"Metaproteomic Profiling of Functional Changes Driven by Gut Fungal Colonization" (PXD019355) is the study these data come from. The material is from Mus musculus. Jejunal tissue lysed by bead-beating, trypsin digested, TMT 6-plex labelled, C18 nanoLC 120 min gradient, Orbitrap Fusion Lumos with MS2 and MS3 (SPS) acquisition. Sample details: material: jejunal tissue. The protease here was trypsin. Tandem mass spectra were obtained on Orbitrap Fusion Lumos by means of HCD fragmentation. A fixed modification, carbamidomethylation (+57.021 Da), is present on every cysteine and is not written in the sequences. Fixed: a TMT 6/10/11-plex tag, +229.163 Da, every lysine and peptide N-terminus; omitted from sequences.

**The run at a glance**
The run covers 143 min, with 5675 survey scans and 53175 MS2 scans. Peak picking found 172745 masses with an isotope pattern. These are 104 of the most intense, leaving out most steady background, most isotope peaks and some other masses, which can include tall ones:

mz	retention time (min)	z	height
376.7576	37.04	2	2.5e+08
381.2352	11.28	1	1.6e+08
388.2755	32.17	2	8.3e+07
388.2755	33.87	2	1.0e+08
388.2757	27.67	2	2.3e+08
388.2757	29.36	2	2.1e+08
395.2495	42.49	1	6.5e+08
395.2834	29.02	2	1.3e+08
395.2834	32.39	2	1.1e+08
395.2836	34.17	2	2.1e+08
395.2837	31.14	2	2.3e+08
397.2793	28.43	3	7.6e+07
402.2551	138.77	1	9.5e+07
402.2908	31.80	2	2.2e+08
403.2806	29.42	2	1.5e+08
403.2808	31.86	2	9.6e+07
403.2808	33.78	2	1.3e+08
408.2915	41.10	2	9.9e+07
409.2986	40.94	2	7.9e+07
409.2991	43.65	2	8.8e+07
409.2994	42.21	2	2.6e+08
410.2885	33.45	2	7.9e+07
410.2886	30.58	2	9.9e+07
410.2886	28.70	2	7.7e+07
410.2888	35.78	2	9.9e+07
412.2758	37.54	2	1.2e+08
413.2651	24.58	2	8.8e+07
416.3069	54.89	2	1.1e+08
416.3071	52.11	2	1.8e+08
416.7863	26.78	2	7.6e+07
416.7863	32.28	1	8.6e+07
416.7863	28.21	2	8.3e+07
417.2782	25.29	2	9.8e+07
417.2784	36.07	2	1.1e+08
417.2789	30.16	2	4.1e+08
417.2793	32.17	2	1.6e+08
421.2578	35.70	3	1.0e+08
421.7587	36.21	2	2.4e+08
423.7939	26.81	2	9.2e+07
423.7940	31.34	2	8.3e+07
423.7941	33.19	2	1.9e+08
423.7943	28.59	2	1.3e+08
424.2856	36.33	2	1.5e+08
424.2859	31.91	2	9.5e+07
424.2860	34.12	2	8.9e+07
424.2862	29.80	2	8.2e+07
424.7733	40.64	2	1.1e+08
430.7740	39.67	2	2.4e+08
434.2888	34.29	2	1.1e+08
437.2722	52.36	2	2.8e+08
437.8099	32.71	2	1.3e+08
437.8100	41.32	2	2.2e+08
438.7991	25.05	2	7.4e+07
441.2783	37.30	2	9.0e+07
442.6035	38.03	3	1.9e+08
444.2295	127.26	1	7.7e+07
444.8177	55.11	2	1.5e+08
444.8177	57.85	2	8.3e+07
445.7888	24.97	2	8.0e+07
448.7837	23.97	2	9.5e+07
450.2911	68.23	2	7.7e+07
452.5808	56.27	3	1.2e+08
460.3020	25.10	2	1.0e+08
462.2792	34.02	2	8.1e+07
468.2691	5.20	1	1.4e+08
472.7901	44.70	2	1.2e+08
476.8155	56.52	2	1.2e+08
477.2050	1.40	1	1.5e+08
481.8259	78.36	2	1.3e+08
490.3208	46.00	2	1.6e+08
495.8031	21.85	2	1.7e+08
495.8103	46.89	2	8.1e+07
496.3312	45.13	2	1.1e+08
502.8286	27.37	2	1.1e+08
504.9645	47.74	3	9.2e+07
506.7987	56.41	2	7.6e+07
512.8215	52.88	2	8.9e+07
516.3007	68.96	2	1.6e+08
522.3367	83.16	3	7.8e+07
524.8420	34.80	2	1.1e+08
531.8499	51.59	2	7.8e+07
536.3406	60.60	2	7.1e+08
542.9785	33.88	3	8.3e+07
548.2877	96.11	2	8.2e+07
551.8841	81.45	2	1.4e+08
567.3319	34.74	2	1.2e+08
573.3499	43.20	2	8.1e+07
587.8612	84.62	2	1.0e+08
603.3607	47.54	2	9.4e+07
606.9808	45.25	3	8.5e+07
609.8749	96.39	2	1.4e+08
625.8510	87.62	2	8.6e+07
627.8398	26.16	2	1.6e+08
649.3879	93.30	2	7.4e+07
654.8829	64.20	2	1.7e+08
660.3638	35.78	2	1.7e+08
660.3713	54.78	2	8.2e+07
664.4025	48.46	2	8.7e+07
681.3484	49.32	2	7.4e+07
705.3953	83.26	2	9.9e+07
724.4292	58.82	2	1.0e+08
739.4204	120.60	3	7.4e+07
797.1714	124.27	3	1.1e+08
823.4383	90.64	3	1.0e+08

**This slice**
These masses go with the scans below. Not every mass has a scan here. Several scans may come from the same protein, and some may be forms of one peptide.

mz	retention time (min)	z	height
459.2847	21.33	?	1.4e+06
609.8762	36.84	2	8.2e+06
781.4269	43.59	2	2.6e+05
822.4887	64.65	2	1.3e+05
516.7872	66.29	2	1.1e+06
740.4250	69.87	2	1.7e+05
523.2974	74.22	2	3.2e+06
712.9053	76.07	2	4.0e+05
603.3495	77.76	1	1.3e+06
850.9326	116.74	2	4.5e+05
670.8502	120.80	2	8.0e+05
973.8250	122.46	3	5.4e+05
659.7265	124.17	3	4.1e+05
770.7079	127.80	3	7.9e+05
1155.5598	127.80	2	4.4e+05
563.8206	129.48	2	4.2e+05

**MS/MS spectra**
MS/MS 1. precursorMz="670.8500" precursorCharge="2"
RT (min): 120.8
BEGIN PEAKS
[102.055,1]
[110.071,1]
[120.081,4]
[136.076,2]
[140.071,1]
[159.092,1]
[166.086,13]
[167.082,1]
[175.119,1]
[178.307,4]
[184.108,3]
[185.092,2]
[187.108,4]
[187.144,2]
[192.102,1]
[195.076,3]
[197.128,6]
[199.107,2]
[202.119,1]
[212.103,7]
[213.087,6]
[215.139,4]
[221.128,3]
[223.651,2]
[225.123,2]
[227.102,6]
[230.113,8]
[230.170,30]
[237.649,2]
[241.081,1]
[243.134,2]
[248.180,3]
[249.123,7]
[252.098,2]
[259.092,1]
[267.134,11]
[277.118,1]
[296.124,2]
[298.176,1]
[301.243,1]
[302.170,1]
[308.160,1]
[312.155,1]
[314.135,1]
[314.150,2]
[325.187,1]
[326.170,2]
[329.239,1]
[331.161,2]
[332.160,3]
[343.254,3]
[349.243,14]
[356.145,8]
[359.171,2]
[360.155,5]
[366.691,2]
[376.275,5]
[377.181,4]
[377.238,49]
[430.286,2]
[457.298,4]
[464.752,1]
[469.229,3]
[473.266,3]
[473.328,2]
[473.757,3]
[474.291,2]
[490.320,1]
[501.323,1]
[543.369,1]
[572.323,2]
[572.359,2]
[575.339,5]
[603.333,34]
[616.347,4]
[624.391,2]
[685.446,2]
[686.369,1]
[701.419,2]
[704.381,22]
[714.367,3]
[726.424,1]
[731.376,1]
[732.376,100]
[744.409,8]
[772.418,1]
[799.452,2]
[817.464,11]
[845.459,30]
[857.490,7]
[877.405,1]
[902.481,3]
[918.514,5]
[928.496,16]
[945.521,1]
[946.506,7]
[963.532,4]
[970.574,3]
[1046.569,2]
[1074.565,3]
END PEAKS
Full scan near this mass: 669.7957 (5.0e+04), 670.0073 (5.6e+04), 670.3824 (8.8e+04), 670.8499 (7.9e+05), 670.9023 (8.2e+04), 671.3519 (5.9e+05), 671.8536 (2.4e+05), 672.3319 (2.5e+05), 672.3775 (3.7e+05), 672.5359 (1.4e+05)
Assigned peaks: 166.09: y1 +F | 267.13: y2 +T | 377.24: b1 +F | 474.29: b2 +P | 603.33: b3 +E | 732.38: b4 +E | 845.46: b5 +L | 946.51: b6 +T | 1074.57: b7 +Q | 249.12: y2-H2O | 377.18: y3-H2O | 714.37: b4-H2O | 928.50: b6-H2O | 349.24: a1 | 575.34: a3 | 704.38: a4 | 817.46: a5 | 918.51: a6 | 1046.57: a7 | 187.14: LT-CO internal | 197.13: LT-H2O internal | 199.11: PE-CO internal | 202.12: TQ-CO internal | 212.10: TQ-H2O internal | 215.14: LT internal | 225.12: EL-H2O internal | 227.10: PE internal | 230.11: TQ internal | 241.08: EE-H2O internal | 243.13: EL internal | 259.09: EE internal | 331.16: TQT internal | 356.15: PEE internal | 469.23: PEEL internal | 102.06: imm. E | 120.08: imm. F | 230.17: intact tag
Assignment: FPEELTQTF (0.99)

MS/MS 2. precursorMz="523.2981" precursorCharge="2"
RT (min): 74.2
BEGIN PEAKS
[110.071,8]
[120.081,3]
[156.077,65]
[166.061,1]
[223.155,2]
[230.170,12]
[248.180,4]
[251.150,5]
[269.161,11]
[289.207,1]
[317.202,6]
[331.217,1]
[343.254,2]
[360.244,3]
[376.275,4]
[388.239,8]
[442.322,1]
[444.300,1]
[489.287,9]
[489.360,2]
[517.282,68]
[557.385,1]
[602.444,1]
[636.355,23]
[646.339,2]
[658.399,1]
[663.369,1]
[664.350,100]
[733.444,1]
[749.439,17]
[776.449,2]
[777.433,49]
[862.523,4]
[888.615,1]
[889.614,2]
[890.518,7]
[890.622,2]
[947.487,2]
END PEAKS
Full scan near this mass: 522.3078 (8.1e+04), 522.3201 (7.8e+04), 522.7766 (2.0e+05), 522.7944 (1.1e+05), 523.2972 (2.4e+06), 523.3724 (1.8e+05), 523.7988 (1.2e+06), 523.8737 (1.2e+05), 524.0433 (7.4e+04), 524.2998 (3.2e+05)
Assigned peaks: 156.08: y1 +H | 269.16: y2 +L | 317.20: b1 +S | 388.24: b2 +A | 517.28: b3 +E | 664.35: b4 +F | 777.43: b5 +L | 890.52: b6 +L | 251.15: y2-H2O | 646.34: b4-H2O | 289.21: a1 | 360.24: a2 | 489.29: a3 | 636.36: a4 | 749.44: a5 | 862.52: a6 | 110.07: imm. H | 120.08: imm. F | 230.17: intact tag
Assignment: SAEFLLH (0.99)

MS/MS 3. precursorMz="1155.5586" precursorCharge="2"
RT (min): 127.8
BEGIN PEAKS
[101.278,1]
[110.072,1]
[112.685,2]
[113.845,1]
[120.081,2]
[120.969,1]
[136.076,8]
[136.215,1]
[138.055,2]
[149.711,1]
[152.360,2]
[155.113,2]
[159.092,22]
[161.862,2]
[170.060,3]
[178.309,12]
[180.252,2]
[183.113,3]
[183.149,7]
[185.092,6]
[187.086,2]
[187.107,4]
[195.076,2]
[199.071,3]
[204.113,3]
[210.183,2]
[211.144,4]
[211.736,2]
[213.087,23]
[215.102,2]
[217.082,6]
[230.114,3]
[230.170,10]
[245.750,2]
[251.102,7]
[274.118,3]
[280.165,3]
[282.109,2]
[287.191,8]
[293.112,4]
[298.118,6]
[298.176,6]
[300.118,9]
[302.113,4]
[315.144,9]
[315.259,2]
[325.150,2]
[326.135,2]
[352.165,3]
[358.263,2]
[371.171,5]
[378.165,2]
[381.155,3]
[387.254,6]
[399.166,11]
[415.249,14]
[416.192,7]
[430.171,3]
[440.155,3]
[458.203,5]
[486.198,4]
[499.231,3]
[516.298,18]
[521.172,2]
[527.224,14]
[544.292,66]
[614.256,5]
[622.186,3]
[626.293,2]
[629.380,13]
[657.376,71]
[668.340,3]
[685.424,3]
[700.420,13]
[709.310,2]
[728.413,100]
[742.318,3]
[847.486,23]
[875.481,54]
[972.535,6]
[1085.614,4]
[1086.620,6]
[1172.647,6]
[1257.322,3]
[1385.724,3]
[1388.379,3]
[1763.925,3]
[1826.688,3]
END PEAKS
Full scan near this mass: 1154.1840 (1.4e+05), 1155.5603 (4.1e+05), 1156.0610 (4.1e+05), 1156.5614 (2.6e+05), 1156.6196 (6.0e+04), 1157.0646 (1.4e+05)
Assigned peaks: 287.19: b1 +G | 415.25: b2 +Q | 544.29: b3 +E | 657.38: b4 +L | 728.41: b5 +A | 875.48: b6 +F | 972.54: b7 +P | 1085.61: b8 +L | 1172.65: b9 +S | 217.08: y2-H2O | 387.25: a2 | 516.30: a3 | 629.38: a4 | 700.42: a5 | 847.49: a6 | 183.15: PL-CO internal | 185.09: SP internal | 187.11: VD-CO internal | 211.14: PL internal | 213.09: PD internal | 215.10: VD internal | 274.12: DW-CO internal | 280.17: PLS-H2O internal | 282.11: SPD-H2O internal | 293.11: YE internal | 298.18: PLS internal | 300.12: SPD internal | 302.11: DW internal | 315.14: WQ internal | 378.17: VDY internal | 399.17: PDW internal | 430.17: DWQ internal | 486.20: SPDW internal | 527.22: PDWQ internal | 626.29: PDWQV internal | 120.08: imm. F | 136.08: imm. Y | 159.09: imm. W | 230.17: intact tag | 1086.62: b8 13C
Assignment: GQELAFPLSPDWQVDYES (0.99)

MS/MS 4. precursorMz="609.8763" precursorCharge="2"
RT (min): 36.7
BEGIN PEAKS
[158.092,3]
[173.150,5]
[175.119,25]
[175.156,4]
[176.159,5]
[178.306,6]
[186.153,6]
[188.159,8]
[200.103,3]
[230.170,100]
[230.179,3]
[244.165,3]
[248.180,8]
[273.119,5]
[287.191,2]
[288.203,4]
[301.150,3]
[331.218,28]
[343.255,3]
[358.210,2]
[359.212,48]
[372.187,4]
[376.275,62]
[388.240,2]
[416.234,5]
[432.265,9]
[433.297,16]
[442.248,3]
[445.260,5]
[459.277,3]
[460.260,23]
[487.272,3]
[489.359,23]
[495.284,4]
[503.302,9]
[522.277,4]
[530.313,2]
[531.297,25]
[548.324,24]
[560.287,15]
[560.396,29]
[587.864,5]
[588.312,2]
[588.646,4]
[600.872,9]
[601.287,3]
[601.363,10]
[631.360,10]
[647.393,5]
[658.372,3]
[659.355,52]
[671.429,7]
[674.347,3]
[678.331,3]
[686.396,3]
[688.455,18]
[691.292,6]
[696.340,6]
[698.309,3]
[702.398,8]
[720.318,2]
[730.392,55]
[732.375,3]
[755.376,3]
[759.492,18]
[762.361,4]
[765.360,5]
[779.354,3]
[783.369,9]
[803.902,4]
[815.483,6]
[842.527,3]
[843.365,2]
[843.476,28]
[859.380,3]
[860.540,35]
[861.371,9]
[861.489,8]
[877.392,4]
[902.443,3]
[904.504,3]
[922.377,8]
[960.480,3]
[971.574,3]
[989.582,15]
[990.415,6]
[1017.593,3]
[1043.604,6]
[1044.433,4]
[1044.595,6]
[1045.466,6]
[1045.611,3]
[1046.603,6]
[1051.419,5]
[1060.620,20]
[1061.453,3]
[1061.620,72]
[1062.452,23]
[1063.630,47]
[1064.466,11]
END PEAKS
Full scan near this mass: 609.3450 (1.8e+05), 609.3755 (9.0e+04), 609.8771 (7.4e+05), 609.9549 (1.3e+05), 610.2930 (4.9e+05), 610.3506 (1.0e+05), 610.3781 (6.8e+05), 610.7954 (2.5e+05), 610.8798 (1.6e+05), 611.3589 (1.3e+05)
Assigned peaks: 376.28: y1 +K | 489.36: y2 +L | 560.40: y3 +A | 688.46: y4 +Q | 759.49: y5 +A | 860.54: y6 +T | 359.21: b1 +E | 460.26: b2 +T | 531.30: b3 +A | 659.36: b4 +Q | 730.39: b5 +A | 843.48: b6 +L | 671.43: y4-NH3 | 842.53: y6-H2O | 442.25: b2-H2O | 331.22: a1 | 432.27: a2 | 503.30: a3 | 631.36: a4 | 702.40: a5 | 815.48: a6 | 600.87: precursor-H2O^2 | 601.36: precursor-NH3^2 | 200.10: AQ internal | 301.15: TAQ internal | 372.19: TAQA internal | 230.17: intact tag
Assignment: ETAQALK (0.65) or ETAQAIK (0.30)
Leucine and isoleucine cannot be told apart here.
Probably co-isolated: EYSSSFDR (2+, m/z 610.29): 175.12: y1 | 522.28: b2 | 696.34: b4 | 698.31: y6 | 783.37: b5 | 861.37: y7 | 1045.47: b7

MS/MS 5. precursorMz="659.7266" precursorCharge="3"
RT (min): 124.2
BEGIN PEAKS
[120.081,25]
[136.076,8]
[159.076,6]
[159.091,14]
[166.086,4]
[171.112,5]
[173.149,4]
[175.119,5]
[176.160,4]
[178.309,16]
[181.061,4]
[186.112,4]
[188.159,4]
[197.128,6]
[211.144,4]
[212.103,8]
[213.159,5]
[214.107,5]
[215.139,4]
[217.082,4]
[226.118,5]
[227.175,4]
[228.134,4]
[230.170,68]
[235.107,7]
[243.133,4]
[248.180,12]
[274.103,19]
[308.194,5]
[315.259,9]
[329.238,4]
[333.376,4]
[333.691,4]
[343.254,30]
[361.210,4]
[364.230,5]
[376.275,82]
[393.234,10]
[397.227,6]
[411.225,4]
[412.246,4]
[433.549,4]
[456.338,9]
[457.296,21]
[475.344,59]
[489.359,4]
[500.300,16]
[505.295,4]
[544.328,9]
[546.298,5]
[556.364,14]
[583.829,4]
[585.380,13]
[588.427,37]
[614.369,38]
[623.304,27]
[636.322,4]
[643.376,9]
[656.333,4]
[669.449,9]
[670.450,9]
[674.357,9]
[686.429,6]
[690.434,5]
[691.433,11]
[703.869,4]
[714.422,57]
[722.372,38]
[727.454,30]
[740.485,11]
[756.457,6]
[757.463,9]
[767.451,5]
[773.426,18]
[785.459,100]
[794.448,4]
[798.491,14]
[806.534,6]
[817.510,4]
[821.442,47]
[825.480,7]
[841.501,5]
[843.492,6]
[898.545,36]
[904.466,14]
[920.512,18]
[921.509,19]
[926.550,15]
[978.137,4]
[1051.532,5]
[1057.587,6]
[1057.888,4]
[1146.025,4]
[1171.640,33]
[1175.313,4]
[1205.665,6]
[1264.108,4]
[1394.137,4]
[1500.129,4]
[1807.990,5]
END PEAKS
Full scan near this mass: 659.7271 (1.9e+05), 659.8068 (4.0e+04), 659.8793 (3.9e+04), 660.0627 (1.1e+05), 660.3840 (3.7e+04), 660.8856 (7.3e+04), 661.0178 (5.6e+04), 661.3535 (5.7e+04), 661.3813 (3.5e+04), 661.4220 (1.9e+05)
Assigned peaks: 376.28: y1 +K | 475.34: y2 +V | 588.43: y3 +L | 806.53: y5 +FA | 343.25: b1 +I | 456.34: b2 +L | 585.38: b3 +E | 714.42: b4 +E | 785.46: b5 +A | 898.55: b6 +I | 1171.64: b9 +TGD | 767.45: b5-H2O | 315.26: a1 | 686.43: a4 | 757.46: a5 | 274.10: TGD internal | 120.08: imm. F | 230.17: intact tag
Assignment: ILEEAITGDFALVK (0.99)

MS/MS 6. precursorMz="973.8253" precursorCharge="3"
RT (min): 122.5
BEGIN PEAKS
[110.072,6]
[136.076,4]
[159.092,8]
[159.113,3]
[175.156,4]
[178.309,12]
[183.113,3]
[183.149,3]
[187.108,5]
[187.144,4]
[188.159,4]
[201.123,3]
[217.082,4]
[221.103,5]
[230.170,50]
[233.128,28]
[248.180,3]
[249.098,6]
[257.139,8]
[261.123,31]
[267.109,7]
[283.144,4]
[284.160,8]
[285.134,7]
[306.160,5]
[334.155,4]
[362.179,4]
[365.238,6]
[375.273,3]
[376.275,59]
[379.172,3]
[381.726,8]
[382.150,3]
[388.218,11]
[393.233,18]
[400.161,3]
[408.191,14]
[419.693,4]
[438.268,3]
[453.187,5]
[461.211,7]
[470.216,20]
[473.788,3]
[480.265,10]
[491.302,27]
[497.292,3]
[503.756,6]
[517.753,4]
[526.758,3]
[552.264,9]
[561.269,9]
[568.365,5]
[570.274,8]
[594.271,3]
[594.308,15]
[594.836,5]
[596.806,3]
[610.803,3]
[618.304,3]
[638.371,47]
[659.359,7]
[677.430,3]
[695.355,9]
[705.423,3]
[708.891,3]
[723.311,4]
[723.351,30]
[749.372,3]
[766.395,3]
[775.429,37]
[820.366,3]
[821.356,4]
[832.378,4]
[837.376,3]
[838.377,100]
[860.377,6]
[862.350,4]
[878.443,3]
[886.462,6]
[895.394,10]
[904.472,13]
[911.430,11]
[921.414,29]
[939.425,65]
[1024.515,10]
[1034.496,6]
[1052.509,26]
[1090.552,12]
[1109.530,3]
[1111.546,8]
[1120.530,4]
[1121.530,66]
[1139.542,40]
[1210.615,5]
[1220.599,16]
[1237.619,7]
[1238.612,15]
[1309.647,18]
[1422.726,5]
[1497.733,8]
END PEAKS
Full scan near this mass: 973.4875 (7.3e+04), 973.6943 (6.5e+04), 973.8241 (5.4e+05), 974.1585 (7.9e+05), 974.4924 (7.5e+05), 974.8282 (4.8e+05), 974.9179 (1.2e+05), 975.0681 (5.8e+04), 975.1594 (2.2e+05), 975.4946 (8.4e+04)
Assigned peaks: 376.28: y1 +K | 491.30: y2 +D | 638.37: y3 +F | 775.43: y4 +H | 388.22: y4^2 | 904.47: y5 +E | 1090.55: y6 +W | 1237.62: y7 +F | 1497.73: y9 +PY | 749.37: y9^2 | 1220.60: y18^2 | 393.23: b1 +Y | 480.27: b2 +S | 594.31: b3 +N | 723.35: b4 +E | 838.38: b5 +D | 939.43: b6 +T | 1052.51: b7 +L | 1139.54: b8 +S | 1238.61: b9 +V | 1309.65: b10 +A | 1422.73: b11 +L | 886.46: y5-H2O | 610.80: y7-NH3^2 | 820.37: b5-H2O | 821.36: b5-NH3 | 921.41: b6-H2O | 1034.50: b7-H2O | 1121.53: b8-H2O | 365.24: a1 | 695.36: a4 | 911.43: a6 | 1024.52: a7 | 1111.55: a8 | 1210.62: a9 | 159.11: SV-CO internal | 183.11: LS-H2O internal | 187.11: SV internal | 201.12: LS internal | 217.08: DT internal | 233.13: PY-CO internal | 249.10: EH-H2O internal | 257.14: HF-CO internal | 261.12: PY internal | 267.11: EH internal | 285.13: HF internal | 306.16: FW-CO internal | 334.16: FW internal | 400.16: HFD internal | 408.19: PYF internal | 453.19: WEH internal | 594.27: PYFW internal | 723.31: PYFWE internal | 860.38: PYFWEH internal | 110.07: imm. H | 136.08: imm. Y | 159.09: imm. W | 230.17: intact tag
Assignment: YSNEDTLSVALPYFWEHFDK (0.99)

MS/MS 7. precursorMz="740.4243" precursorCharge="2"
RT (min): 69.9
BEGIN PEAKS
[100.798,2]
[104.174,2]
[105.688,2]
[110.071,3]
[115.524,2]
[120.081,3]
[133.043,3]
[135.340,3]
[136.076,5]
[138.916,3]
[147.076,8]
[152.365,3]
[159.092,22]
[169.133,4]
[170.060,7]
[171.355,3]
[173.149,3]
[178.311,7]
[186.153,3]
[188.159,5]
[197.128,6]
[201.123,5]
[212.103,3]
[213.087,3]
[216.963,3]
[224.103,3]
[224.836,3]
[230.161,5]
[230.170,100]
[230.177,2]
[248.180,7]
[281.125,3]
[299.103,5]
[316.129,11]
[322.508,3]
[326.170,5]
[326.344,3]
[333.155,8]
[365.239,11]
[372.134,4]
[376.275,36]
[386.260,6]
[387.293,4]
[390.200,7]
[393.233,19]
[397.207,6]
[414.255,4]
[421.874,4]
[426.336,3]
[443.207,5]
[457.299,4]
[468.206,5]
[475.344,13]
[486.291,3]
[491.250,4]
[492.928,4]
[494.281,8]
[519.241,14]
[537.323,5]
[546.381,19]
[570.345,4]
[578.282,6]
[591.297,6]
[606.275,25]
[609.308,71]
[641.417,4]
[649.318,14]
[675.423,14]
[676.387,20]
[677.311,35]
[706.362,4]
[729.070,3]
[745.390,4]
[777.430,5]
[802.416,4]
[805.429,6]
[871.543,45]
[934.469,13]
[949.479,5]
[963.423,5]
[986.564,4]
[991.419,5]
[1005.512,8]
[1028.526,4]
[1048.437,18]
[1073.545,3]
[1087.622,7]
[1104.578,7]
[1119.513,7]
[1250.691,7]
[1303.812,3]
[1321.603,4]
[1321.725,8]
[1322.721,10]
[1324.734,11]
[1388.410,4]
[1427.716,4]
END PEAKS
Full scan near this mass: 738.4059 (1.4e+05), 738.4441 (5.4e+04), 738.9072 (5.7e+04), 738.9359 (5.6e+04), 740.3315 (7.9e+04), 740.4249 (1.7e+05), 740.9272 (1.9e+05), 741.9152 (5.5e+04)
Assigned peaks: 376.28: y1 +K | 475.34: y2 +V | 546.38: y3 +A | 675.42: y4 +E | 871.54: y6 +PV | 986.56: y7 +D | 1087.62: y8 +T | 393.23: b1 +Y | 494.28: b2 +T | 609.31: b3 +D | 706.36: b4 +P | 805.43: b5 +V | 934.47: b6 +E | 1005.51: b7 +A | 1104.58: b8 +V | 591.30: b3-H2O | 365.24: a1 | 777.43: a5 | 326.17: PVE internal | 397.21: PVEA internal | 136.08: imm. Y | 230.17: intact tag
Assignment: YTDPVEAVK (0.99)

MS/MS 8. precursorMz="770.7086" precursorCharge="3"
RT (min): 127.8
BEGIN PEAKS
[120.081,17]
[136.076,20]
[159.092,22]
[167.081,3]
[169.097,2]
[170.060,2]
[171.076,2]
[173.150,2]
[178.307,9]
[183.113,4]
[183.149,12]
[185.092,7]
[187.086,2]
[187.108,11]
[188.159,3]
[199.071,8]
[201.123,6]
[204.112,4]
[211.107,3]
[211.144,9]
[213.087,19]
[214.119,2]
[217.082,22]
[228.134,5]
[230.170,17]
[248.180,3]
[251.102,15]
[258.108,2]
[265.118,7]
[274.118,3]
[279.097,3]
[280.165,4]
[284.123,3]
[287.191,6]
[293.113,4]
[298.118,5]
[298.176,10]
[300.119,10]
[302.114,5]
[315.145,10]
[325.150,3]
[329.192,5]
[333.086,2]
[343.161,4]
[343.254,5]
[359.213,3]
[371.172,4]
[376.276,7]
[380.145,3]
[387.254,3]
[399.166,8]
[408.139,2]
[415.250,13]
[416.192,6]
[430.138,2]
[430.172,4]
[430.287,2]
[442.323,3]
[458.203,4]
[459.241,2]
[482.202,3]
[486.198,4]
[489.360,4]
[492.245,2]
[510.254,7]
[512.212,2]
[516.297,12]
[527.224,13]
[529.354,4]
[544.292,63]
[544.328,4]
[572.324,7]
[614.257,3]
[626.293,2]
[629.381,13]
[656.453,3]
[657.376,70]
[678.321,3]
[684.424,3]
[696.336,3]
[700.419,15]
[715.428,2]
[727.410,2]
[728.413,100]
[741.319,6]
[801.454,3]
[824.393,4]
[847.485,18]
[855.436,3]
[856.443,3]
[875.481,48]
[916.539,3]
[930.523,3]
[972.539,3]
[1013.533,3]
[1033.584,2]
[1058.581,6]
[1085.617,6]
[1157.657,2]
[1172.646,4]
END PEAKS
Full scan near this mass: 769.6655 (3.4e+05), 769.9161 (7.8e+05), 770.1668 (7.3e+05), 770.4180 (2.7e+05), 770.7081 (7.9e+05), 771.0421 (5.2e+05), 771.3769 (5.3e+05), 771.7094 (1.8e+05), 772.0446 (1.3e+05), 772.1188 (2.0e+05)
The same neutral mass as scan 3, in a different charge state and at about the same time. The peaks in common include that scan's b2, b3, b4, b5, b6, b7, b8 and b9.
Assigned peaks: 287.19: b1 +G | 415.25: b2 +Q | 544.29: b3 +E | 657.38: b4 +L | 728.41: b5 +A | 875.48: b6 +F | 972.54: b7 +P | 1085.62: b8 +L | 1172.65: b9 +S | 217.08: y2-H2O | 380.15: y3-H2O | 387.25: a2 | 516.30: a3 | 629.38: a4 | 700.42: a5 | 847.49: a6 | 167.08: SP-H2O internal | 183.11: LS-H2O internal | 183.15: PL-CO internal | 185.09: SP internal | 201.12: LS internal | 211.14: PL internal | 213.09: PD internal | 228.13: QV internal | 251.10: DY-CO internal | 258.11: QE internal | 265.12: YE-CO internal | 274.12: DW-CO internal | 279.10: DY internal | 280.17: PLS-H2O internal | 293.11: YE internal | 298.18: PLS internal | 300.12: SPD internal | 302.11: DW internal | 315.15: WQ internal | 343.16: QVD internal | 399.17: PDW internal | 408.14: DYE internal | 430.17: DWQ internal | 486.20: SPDW internal | 510.25: PLSPD internal | 527.22: PDWQ internal | 626.29: PDWQV internal | 696.34: PLSPDW internal | 741.32: PDWQVD internal | 120.08: imm. F | 136.08: imm. Y | 159.09: imm. W | 230.17: intact tag
Assignment: GQELAFPLSPDWQVDYES (0.99)

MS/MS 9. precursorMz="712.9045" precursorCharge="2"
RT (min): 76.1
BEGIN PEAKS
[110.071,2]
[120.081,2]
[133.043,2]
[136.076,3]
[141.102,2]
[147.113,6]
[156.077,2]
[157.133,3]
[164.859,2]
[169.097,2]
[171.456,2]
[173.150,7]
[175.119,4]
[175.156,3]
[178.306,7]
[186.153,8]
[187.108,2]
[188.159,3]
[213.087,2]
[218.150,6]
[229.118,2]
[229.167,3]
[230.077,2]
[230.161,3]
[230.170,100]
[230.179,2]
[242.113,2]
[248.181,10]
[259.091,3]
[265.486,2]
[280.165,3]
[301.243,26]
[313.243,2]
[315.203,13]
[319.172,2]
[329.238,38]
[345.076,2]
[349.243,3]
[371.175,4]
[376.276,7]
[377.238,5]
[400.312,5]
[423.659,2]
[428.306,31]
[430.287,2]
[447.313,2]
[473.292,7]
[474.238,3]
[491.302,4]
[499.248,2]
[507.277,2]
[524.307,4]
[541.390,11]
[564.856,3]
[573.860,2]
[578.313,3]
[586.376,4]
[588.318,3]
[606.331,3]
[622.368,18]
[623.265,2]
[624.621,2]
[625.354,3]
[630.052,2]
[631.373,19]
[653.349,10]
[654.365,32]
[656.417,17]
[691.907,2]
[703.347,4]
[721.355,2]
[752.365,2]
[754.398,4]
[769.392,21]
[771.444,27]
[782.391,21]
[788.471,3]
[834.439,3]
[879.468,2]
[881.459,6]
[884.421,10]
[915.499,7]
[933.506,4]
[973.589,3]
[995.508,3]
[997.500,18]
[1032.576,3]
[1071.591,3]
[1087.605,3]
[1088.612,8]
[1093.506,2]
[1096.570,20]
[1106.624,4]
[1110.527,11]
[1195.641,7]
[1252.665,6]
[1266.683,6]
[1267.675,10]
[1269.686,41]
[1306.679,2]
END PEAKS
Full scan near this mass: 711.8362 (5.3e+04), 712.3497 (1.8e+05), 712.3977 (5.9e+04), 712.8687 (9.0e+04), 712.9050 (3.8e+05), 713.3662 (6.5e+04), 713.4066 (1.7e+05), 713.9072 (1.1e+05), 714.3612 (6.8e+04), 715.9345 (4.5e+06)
Assigned peaks: 654.37: y3 +KDY | 769.39: y4 +D | 884.42: y5 +D | 997.50: y6 +L | 1096.57: y7 +V | 329.24: b1 +V | 428.31: b2 +V | 541.39: b3 +L | 656.42: b4 +D | 771.44: b5 +D | 564.86: b6^2 +K | 622.37: b7^2 +D | 752.37: y4-NH3 | 301.24: a1 | 400.31: a2 | 588.32: DDK internal | 703.35: DDKD internal | 136.08: imm. Y | 230.17: intact tag
Assignment: VVLDDKDY (0.99)

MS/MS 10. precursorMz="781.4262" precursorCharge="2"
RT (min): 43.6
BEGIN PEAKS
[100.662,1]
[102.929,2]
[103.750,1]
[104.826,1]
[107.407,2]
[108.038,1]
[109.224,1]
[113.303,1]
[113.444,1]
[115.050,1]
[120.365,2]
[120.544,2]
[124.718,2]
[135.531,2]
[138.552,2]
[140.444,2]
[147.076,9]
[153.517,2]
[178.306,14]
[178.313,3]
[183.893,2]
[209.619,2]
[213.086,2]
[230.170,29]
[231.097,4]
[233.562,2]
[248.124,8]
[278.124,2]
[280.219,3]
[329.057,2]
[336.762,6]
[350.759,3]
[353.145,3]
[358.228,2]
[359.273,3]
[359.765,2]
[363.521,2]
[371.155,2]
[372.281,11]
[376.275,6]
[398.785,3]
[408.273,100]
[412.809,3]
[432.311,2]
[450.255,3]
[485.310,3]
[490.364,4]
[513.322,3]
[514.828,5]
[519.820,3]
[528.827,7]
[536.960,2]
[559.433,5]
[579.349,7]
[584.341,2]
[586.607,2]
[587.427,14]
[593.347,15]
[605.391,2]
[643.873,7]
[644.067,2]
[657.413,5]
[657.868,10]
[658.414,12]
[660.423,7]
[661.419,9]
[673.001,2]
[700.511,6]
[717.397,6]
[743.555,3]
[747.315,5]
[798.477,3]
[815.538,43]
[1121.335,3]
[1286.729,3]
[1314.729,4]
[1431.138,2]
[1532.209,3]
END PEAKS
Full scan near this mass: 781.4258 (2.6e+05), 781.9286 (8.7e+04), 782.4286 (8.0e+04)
Assigned peaks: 147.08: y1 +Q | 248.12: y2 +T | 747.32: y7 | 587.43: b1 +K | 700.51: b2 +L | 815.54: b3 +D | 485.31: b5^2 +PG | 528.83: b6^2 +S | 593.35: b7^2 +E | 1314.73: b8 +E | 657.87: b8^2 | 231.10: y2-NH3 | 519.82: b6-H2O^2 | 584.34: b7-H2O^2 | 559.43: a1 | 1286.73: a8 | 371.16: PGSE internal | 230.17: intact tag
Assignment: KLDPGSEETQ (0.99)

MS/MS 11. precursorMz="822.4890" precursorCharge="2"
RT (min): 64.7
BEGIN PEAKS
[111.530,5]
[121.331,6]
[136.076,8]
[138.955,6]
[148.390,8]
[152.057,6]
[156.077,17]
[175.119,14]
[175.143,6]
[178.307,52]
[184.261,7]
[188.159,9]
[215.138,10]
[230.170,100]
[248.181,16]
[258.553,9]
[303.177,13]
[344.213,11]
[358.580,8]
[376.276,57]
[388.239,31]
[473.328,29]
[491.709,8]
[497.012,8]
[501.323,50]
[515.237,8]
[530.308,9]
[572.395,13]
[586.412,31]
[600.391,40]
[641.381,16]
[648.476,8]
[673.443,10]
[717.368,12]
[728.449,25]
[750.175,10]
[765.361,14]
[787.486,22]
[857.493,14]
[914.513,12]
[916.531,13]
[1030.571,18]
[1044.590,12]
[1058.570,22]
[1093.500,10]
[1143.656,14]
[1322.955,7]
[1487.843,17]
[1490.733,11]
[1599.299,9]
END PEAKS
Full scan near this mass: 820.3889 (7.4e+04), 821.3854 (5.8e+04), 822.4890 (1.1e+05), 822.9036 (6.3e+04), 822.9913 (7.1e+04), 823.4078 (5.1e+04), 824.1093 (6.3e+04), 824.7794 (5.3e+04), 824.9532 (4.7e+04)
Assigned peaks: 376.28: y1 +K | 586.41: y3 +PI | 673.44: y4 +S | 787.49: y6 +GG | 916.53: y7 +E | 1044.59: y8 +Q | 1143.66: y9 +V | 388.24: b2 +GT | 501.32: b3 +L | 600.39: b4 +V | 728.45: b5 +Q | 857.49: b6 +E | 914.51: b7 +G | 1058.57: b9 +GS | 473.33: a3 | 572.40: a4 | 1030.57: a9 | 215.14: TL internal | 230.17: intact tag
Assignment: GTLVQEGGSPIK (0.99)

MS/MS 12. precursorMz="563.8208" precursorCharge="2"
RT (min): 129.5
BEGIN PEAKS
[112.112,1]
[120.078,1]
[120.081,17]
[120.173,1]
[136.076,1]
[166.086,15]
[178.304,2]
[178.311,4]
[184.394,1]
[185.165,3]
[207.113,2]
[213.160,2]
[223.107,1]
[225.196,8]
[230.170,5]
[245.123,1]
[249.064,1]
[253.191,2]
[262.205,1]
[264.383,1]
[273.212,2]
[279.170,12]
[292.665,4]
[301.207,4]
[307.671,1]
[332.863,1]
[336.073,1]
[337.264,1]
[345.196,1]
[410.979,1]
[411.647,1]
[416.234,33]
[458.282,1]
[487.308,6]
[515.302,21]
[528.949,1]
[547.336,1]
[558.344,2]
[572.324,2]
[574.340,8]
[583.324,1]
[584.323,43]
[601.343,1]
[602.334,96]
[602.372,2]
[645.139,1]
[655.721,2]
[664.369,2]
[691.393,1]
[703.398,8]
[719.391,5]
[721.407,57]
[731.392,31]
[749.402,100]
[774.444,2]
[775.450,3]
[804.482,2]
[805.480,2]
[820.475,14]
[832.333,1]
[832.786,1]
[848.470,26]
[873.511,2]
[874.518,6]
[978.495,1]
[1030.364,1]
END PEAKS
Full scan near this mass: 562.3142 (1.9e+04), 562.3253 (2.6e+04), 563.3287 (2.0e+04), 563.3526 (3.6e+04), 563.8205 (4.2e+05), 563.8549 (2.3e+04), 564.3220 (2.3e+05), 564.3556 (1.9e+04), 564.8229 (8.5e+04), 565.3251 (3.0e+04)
Assigned peaks: 166.09: y1 +F | 279.17: y2 +L | 301.21: b1 +A | 416.23: b2 +D | 515.30: b3 +V | 602.33: b4 +S | 749.40: b5 +F | 848.47: b6 +V | 584.32: b4-H2O | 731.39: b5-H2O | 273.21: a1 | 487.31: a3 | 574.34: a4 | 721.41: a5 | 820.48: a6 | 185.17: VL-CO internal | 213.16: VL internal | 120.08: imm. F | 230.17: intact tag
Assignment: ADVSFVLF (0.99)

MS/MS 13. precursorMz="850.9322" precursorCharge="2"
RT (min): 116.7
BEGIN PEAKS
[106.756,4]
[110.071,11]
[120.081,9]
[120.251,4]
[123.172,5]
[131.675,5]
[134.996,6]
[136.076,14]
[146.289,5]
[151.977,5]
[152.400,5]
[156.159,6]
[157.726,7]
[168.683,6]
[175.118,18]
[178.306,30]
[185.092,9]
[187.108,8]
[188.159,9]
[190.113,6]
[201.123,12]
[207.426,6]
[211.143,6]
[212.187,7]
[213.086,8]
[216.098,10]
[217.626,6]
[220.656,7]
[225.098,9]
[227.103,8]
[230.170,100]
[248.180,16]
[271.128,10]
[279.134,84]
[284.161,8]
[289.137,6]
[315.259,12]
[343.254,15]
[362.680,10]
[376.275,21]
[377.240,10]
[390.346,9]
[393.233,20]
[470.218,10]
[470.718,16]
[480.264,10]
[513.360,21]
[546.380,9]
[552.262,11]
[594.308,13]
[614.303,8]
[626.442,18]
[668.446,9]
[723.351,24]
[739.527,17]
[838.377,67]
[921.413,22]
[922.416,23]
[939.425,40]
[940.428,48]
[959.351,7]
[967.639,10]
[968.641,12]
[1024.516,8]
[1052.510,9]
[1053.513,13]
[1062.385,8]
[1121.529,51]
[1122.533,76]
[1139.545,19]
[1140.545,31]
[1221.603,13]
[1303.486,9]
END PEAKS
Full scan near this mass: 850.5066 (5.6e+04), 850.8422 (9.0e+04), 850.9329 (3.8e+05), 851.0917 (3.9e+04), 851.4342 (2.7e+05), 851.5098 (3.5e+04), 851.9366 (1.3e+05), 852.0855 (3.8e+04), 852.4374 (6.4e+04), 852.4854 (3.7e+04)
Against scan 6, this peptide measures about 1218.60 Da lighter. The peaks in common include that scan's b1, b2, b3, b4, b5, b6, b7 and b8. Moved by the same mass: scan 6's y9 to 279.13 (y2 here).
Assigned peaks: 279.13: y2 +PY | 1221.60: y11 | 393.23: b1 +Y | 480.26: b2 +S | 594.31: b3 +N | 723.35: b4 +E | 838.38: b5 +D | 939.43: b6 +T | 1052.51: b7 +L | 1139.55: b8 +S | 921.41: b6-H2O | 1121.53: b8-H2O | 1024.52: a7 | 187.11: SV internal | 201.12: LS internal | 211.14: LP internal | 136.08: imm. Y | 230.17: intact tag | 922.42: b6-H2O 13C | 940.43: b6 13C
Assignment: YSNEDTLSVALPY (0.99)

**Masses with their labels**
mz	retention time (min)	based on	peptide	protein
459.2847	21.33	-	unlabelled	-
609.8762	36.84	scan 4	ETAQALK (I or L uncertain)	Rpl17 (or a close relative)
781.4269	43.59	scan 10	KLDPGSEETQ	Eef1g
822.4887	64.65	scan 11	GTLVQEGGSPIK	Oxct1
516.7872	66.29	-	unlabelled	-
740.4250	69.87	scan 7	YTDPVEAVK	Oxct1
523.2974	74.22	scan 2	SAEFLLH	Rpl17
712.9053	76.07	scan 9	VVLDDKDY	Hspe1
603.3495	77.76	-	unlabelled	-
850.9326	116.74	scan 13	YSNEDTLSVALPY	Eef1g
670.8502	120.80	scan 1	FPEELTQTF	Eef1g
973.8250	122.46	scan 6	YSNEDTLSVALPYFWEHFDK	Eef1g
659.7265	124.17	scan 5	ILEEAITGDFALVK	Oxct1
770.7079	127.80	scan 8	GQELAFPLSPDWQVDYES	Eef1g
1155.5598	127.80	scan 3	GQELAFPLSPDWQVDYES	Eef1g
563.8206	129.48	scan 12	ADVSFVLF	Cmpk1

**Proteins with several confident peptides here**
- Scans 1, 3, 6, 8, 10 and 13: 5 peptides of Elongation factor 1-gamma (Eef1g, Q9D8N0). These scans cover residues 297-316, 328-336, 379-396 and 401-410 of its 437 residues.
- Scans 2 and 4: 2 peptides of Large ribosomal subunit protein uL22 (Rpl17, Q9CPR4). These scans cover residues 31-37 and 87-93 of its 184 residues. 1 of the peptides could also come from a close relative.
- Scans 5, 7 and 11: 3 peptides of Succinyl-CoA:3-ketoacid coenzyme A transferase 1, mitochondrial (Oxct1, Q9D0K2). These scans cover residues 43-51, 162-173 and 198-211 of its 520 residues.